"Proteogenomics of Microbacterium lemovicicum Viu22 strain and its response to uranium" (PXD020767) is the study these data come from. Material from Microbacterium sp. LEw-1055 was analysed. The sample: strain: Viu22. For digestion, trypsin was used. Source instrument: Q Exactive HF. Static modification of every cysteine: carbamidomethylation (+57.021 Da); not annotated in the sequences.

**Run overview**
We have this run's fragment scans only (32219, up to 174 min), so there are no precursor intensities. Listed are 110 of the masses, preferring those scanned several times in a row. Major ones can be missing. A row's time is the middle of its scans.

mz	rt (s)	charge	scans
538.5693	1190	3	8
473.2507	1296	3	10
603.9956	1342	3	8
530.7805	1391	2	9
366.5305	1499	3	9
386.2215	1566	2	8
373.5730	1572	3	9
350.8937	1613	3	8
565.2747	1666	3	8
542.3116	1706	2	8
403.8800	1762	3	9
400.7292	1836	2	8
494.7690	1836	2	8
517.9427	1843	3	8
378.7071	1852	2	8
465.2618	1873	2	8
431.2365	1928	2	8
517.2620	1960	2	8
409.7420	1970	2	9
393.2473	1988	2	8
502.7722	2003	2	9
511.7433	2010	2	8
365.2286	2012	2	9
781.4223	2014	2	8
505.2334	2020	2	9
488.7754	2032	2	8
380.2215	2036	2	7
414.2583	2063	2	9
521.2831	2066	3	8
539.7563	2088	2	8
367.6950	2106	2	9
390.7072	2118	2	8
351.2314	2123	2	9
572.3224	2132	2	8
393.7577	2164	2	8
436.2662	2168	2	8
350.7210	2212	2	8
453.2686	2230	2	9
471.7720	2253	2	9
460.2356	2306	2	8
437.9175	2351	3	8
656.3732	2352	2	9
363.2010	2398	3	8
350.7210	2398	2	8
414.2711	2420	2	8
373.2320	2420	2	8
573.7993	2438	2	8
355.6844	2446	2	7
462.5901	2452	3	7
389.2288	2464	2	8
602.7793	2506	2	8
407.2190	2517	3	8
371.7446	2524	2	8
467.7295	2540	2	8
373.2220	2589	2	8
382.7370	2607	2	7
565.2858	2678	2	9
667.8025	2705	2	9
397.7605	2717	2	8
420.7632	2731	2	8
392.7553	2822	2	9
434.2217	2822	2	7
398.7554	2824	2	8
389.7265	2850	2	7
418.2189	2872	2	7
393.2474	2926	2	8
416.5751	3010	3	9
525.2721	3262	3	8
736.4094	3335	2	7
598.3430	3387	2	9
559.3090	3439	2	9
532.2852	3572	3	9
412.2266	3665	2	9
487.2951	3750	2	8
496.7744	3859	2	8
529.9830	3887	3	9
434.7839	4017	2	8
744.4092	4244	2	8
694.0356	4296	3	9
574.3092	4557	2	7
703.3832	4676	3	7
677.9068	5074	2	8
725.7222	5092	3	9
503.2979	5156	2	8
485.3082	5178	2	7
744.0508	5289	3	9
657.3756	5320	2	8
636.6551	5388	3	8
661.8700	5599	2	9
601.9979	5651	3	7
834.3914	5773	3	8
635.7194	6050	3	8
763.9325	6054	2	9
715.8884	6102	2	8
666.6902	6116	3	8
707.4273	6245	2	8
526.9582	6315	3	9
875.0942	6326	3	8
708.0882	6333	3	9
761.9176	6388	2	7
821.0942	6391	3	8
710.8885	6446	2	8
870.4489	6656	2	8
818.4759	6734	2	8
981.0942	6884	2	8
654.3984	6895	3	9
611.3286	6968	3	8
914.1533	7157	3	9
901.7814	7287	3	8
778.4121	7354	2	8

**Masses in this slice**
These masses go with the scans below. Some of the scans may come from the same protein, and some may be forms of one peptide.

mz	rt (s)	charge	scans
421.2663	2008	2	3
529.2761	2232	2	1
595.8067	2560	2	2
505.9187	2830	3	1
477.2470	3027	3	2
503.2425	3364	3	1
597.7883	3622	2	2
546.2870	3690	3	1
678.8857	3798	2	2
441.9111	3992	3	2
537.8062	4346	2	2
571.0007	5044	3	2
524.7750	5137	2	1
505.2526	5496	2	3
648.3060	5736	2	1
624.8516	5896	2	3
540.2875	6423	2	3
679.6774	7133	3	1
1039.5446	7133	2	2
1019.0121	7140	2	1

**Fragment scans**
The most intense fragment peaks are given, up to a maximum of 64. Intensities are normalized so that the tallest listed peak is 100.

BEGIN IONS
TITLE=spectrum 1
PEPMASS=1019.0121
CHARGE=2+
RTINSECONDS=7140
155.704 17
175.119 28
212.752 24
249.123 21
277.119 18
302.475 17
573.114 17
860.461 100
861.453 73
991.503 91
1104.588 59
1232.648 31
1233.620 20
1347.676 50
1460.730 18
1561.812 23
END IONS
Proposed sequence: FEAGATLDQLMPEAFAAVR (99%)
Fragment annotation: y1 at 175.119, a2 at 249.123, b2 at 277.119, y8 at 860.461, y9 at 991.503, y10 at 1104.588, y11 at 1232.648, y12 at 1347.676, y14 at 1561.812

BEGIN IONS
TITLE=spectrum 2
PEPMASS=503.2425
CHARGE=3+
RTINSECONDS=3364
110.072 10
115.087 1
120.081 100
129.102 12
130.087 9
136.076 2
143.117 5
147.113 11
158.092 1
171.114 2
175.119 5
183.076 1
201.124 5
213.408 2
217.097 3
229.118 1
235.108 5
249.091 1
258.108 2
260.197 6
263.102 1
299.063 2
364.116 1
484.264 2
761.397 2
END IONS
Proposed sequence: FDTM(+15.99)VHSADDILK (90%)
Fragment annotation: H immonium at 110.072, F immonium at 120.081, y1-H2O at 129.102, y1-NH3 at 130.087, y1 at 147.113, internal-DI-CO at 201.124, internal-DI at 229.118, a2 at 235.108, internal-TM(+15.99) at 249.091, y2 at 260.197, b2 at 263.102, internal-DTM(+15.99) at 364.116, y7 at 761.397

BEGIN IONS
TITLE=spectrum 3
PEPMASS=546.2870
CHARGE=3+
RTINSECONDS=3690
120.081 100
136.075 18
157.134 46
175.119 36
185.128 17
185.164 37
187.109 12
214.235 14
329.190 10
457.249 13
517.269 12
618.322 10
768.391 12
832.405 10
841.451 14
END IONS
Proposed sequence: LALDVM(+15.99)HDGLVAGGPR (90%)
Fragment annotation: a2 at 157.134, y1 at 175.119, b2 at 185.128, y3 at 329.190, y5 at 457.249, y9 at 841.451

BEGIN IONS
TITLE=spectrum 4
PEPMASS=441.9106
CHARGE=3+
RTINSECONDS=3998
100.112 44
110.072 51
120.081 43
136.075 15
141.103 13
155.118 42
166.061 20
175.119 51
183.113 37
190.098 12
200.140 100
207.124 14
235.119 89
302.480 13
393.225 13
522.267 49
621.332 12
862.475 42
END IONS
Proposed sequence: NLPHQLVEAFR (99%)
Source protein: GTPase HflX (hflX, A0A4Y3QKH4, Microbacterium testaceum)
Fragment annotation: H immonium at 110.072, F immonium at 120.081, y1 at 175.119, a2 at 200.140, internal-PH-CO at 207.124, internal-PH at 235.119, y3 at 393.225, y4 at 522.267, y5 at 621.332, y7 at 862.475

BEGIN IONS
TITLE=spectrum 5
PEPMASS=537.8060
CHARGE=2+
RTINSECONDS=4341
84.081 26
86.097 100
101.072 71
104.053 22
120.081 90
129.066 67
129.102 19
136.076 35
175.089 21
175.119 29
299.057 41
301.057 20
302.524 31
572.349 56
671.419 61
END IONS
Proposed sequence: GAAGFVNAVLR (90%)
Fragment annotation: L/I immonium at 86.097, a2 at 101.072, F immonium at 120.081, b2 at 129.066, y1 at 175.119, y5 at 572.349, y6 at 671.419

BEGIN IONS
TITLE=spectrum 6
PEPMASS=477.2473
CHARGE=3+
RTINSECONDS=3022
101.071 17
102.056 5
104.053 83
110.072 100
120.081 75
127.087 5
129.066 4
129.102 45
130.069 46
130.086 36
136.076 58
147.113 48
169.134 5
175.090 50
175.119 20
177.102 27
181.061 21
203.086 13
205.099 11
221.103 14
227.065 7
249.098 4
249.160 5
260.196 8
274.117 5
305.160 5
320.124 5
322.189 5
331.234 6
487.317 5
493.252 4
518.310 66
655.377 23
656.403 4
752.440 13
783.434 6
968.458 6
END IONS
Proposed sequence: MAGFDGVHQGVAIK (70%) / MAGFDGVHQGVALK (20%)
Source protein: RNA methyltransferase (NS220_08590, A0A147EX59, Microbacterium testaceum)
Fragment annotation for the first candidate: Q immonium at 101.071, M immonium at 104.053, H immonium at 110.072, F immonium at 120.081, internal-AG at 129.066, y1-H2O at 129.102, y1-NH3 at 130.086, y1 at 147.113, a2 at 175.090, internal-GF-CO at 177.102, b2 at 203.086, internal-GF at 205.099, y2 at 260.196, internal-GFD at 320.124, y3 at 331.234, y7 at 752.440

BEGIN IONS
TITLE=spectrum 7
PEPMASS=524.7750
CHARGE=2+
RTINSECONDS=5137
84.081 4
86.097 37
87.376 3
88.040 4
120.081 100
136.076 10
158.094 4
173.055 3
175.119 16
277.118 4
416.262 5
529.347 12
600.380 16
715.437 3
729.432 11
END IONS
Proposed sequence: DGFEALAGLR (99%)
Fragment annotation: L/I immonium at 86.097, a1 at 88.040, F immonium at 120.081, y1-NH3 at 158.094, b2 at 173.055, y1 at 175.119, internal-FE at 277.118, y4 at 416.262, y5 at 529.347, y6 at 600.380, y7 at 729.432

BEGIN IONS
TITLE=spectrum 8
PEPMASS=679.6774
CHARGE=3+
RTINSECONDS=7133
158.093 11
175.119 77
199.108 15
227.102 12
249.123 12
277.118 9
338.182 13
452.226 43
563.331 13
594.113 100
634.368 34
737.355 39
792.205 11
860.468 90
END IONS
Same neutral mass as scan 1, at another charge and at about the same time. Recurring here: that scan's b2, y1 and y8.
Proposed sequence: FEAGATLDQLMPEAFAAVR (90%)
Fragment annotation: y1-NH3 at 158.093, y1 at 175.119, internal-PE-CO at 199.108, internal-PE at 227.102, a2 at 249.123, b2 at 277.118, y5 at 563.331, y6 at 634.368, y8 at 860.468

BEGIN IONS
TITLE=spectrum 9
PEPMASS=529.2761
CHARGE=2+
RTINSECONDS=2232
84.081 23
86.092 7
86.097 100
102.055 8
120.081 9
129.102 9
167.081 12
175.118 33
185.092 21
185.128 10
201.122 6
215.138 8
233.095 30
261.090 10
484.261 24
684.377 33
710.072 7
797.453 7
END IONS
Proposed sequence: EMLSIATHR (99%)
Source protein: a variant or close relative of RNA methyltransferase (NS220_08590, A0A147EX59, Microbacterium testaceum)
Fragment annotation: L/I immonium at 86.097, a1 at 102.055, y1 at 175.118, internal-IA at 185.128, internal-LS at 201.122, a2 at 233.095, b2 at 261.090, y4 at 484.261, y6 at 684.377, y7 at 797.453

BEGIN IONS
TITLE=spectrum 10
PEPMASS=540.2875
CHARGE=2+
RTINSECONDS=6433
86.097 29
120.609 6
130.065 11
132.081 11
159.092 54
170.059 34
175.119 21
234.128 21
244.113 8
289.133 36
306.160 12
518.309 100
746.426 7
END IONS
Proposed sequence: WFLDPVFR (90%)
Source protein: beta-glucosidase (DC432_07405, A0A2T7WNK3, Microbacterium testaceum)
Fragment annotation: L/I immonium at 86.097, W immonium at 159.092, y1 at 175.119, a2 at 306.160, y4 at 518.309, y6 at 746.426

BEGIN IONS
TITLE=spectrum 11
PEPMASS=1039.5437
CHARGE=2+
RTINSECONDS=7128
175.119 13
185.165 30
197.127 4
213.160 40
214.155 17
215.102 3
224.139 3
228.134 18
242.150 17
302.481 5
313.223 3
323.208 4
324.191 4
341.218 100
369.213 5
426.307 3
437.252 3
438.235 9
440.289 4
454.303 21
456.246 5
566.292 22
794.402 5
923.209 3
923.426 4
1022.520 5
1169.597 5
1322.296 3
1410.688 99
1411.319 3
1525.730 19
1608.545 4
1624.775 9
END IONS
Proposed sequence: IVQLVDPGSFVELDEYVR (99%)
Fragment annotation: y1 at 175.119, a2 at 185.165, b2 at 213.160, internal-QL-CO at 214.155, internal-VD at 215.102, internal-VQ at 228.134, internal-QL at 242.150, a3 at 313.223, b3-H2O at 323.208, b3-NH3 at 324.191, b3 at 341.218, a4 at 426.307, y3 at 437.252, internal-VQLV at 440.289, b4 at 454.303, internal-QLVD at 456.246, y4 at 566.292, y6 at 794.402, y8 at 1022.520, y9 at 1169.597, y12 at 1410.688, y13 at 1525.730, y14 at 1624.775

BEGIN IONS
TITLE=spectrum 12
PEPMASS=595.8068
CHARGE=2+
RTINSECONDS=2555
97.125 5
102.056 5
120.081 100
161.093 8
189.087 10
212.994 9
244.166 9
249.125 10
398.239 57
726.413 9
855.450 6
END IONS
Proposed sequence: TSFESAVAPGPK (90%)
Fragment annotation: E immonium at 102.056, F immonium at 120.081, a2 at 161.093, b2 at 189.087, y2 at 244.166, y4 at 398.239, y8 at 726.413, y9 at 855.450

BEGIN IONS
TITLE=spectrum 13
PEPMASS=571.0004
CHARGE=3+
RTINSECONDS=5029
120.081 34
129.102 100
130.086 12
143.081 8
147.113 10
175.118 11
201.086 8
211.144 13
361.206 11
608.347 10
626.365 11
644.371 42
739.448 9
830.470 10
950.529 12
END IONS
Proposed sequence: ARSPLTLAASVTSALPR (90%)
Fragment annotation: y1 at 175.118, b6-H2O at 608.347, b6 at 626.365, y6 at 644.371, b7 at 739.448, y8 at 830.470, b10-H2O at 950.529

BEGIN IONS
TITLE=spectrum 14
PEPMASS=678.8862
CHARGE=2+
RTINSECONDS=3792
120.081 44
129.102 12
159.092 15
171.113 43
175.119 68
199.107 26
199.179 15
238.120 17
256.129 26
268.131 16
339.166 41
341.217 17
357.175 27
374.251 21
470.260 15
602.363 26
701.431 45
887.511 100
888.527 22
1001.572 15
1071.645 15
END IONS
Proposed sequence: TPSAIWVIDAKR (99%)
Fragment annotation: W immonium at 159.092, a2 at 171.113, y1 at 175.119, b2 at 199.107, internal-PSA-H2O at 238.120, internal-PSA at 256.129, b3-H2O at 268.131, b4-H2O at 339.166, b4 at 357.175, y3 at 374.251, b5 at 470.260, y5 at 602.363, y6 at 701.431, y7 at 887.511

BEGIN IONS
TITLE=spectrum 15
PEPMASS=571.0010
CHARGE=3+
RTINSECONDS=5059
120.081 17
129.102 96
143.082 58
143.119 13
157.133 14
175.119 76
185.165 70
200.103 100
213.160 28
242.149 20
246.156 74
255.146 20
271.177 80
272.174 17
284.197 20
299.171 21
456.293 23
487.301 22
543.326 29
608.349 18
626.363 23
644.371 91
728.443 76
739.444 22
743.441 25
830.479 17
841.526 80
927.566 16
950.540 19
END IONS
Same precursor as scan 13. Recurring here: scan 13's b6, b7, y1, y6 and y8.
Proposed sequence: ARSPLTLAASVTSALPR (99%)
Fragment annotation: y1 at 175.119, y2-NH3 at 255.146, y2 at 272.174, y4 at 456.293, y5 at 543.326, b6-H2O at 608.349, b6 at 626.363, y6 at 644.371, b7 at 739.444, y7 at 743.441, y8 at 830.479, b10-H2O at 950.540
Likely co-fragmented peptide: AAGVLGAIGAIAR (2+, m/z 570.35): b2 at 143.082, b3 at 200.103, y2 at 246.156, b4 at 299.171, y5 at 487.301, y8 at 728.443, y9 at 841.526

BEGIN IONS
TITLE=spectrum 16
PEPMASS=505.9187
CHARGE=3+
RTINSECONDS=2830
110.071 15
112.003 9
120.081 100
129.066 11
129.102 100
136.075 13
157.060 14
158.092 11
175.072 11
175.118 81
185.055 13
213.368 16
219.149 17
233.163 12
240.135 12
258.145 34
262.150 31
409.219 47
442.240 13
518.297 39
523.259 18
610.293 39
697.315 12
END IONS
Proposed sequence: KEFIVDSSSNFSR (99%)
Fragment annotation: F immonium at 120.081, internal-SS-H2O at 157.060, y1-NH3 at 158.092, internal-SS at 175.072, y1 at 175.118, b2-H2O at 240.135, b2 at 258.145, y2 at 262.150, y3 at 409.219, b4 at 518.297, y4 at 523.259, y5 at 610.293

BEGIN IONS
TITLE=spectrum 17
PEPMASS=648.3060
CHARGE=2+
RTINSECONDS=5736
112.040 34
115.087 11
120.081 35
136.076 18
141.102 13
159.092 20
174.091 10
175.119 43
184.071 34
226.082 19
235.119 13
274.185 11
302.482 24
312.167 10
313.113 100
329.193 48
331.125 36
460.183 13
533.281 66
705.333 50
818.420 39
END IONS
Proposed sequence: (+42.01)-SNSFLGDGFPGR (99%)
Fragment annotation: F immonium at 120.081, y1 at 175.119, b2-H2O at 226.082, y3-NH3 at 312.167, b3-H2O at 313.113, y3 at 329.193, b3 at 331.125, b4-H2O at 460.183, y5 at 533.281, y7 at 705.333, y8 at 818.420

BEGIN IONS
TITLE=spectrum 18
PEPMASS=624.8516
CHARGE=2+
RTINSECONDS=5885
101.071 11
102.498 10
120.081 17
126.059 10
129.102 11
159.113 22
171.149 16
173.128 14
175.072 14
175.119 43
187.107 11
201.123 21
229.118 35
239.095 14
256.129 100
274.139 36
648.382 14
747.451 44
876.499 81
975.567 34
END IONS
Proposed sequence: SSVVEVVNLFR (99%)
Fragment annotation: F immonium at 120.081, internal-SV-CO at 159.113, b2 at 175.072, y1 at 175.119, internal-SV at 187.107, internal-VE-CO at 201.123, internal-VE at 229.118, b3-H2O at 256.129, b3 at 274.139, y5 at 648.382, y6 at 747.451, y7 at 876.499, y8 at 975.567

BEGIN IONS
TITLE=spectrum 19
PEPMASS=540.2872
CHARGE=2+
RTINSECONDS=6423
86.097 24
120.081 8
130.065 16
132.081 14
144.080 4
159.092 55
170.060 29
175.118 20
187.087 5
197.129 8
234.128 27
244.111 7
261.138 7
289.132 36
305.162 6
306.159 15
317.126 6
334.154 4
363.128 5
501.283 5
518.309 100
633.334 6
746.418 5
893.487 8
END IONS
Same precursor as scan 10 and at about the same time. Shared peaks include that scan's y1, y4 and y6.
Proposed sequence: WFLDPVFR (99%)
Source protein: beta-glucosidase (DC432_07405, A0A2T7WNK3, Microbacterium testaceum)
Fragment annotation: L/I immonium at 86.097, F immonium at 120.081, W immonium at 159.092, y1 at 175.118, internal-PV at 197.129, y2-NH3 at 305.162, a2 at 306.159, b2 at 334.154, y4-NH3 at 501.283, y4 at 518.309, y5 at 633.334, y6 at 746.418, y7 at 893.487

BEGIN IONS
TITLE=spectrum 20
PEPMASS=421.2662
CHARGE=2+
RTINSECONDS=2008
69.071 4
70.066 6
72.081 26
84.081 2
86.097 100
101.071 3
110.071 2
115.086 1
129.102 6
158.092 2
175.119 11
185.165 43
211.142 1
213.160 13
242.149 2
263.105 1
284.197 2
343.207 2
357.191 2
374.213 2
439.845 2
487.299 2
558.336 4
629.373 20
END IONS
Proposed sequence: IVAALQAR (99%)
Fragment annotation: V immonium at 72.081, L/I immonium at 86.097, Q immonium at 101.071, y1-NH3 at 158.092, y1 at 175.119, a2 at 185.165, b2 at 213.160, internal-LQ at 242.149, b3 at 284.197, y3-NH3 at 357.191, y3 at 374.213, y4 at 487.299, y5 at 558.336, y6 at 629.373

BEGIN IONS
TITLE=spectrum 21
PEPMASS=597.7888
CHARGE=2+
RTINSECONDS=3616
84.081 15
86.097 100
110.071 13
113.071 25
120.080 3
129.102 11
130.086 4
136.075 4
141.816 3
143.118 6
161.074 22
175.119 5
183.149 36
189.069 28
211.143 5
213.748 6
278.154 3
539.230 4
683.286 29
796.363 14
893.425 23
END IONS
Proposed sequence: GMIPLGSCTMK (99%)
Source protein: Glycine dehydrogenase (decarboxylating) (gcvP, A0A147EZP8, Microbacterium testaceum)
Fragment annotation: K-NH3 immonium at 84.081, L/I immonium at 86.097, y1-H2O at 129.102, y1-NH3 at 130.086, a2 at 161.074, internal-IP-CO at 183.149, b2 at 189.069, internal-IP at 211.143, y2 at 278.154, y4 at 539.230, y6 at 683.286, y7 at 796.363, y8 at 893.425

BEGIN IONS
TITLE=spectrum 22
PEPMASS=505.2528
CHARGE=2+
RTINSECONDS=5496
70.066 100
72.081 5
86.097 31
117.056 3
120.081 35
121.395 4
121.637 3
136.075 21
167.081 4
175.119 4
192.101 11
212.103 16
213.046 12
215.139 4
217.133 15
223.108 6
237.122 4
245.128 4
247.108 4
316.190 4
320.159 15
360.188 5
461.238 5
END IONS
Proposed sequence: YTLTPNPFG (90%)
Fragment annotation: P immonium at 70.066, L/I immonium at 86.097, F immonium at 120.081, Y immonium at 136.075, internal-PN at 212.103, internal-TL at 215.139, internal-PF-CO at 217.133, y2 at 223.108, a2 at 237.122, internal-PF at 245.128, b2-H2O at 247.108, y3 at 320.159, b3-H2O at 360.188, b4-H2O at 461.238

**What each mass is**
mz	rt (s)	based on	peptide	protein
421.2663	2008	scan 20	IVAALQAR	-
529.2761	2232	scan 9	EMLSIATHR	a variant or close relative of RNA methyltransferase (A0A147EX59)
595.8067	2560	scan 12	TSFESAVAPGPK	-
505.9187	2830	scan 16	KEFIVDSSSNFSR	-
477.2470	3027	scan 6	MAGFDGVHQGVAIK (I or L uncertain)	RNA methyltransferase (A0A147EX59)
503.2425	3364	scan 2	FDTM(+15.99)VHSADDILK	-
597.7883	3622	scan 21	GMIPLGSCTMK	gcvP
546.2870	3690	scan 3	LALDVM(+15.99)HDGLVAGGPR	-
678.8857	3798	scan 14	TPSAIWVIDAKR	-
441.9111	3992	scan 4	NLPHQLVEAFR	hflX
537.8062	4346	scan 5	GAAGFVNAVLR	-
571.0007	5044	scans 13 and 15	ARSPLTLAASVTSALPR	-
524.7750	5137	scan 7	DGFEALAGLR	-
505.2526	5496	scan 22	YTLTPNPFG	-
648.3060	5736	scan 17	(+42.01)-SNSFLGDGFPGR	-
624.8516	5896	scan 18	SSVVEVVNLFR	-
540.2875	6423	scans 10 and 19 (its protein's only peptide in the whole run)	WFLDPVFR	beta-glucosidase (A0A2T7WNK3) (rests on one peptide)
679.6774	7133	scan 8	FEAGATLDQLMPEAFAAVR	-
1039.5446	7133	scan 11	IVQLVDPGSFVELDEYVR	-
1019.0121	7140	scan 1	FEAGATLDQLMPEAFAAVR	-

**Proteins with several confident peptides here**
- Scans 6 and 9: 2 peptides of RNA methyltransferase (NS220_08590, A0A147EX59, Microbacterium testaceum) or of its close relatives.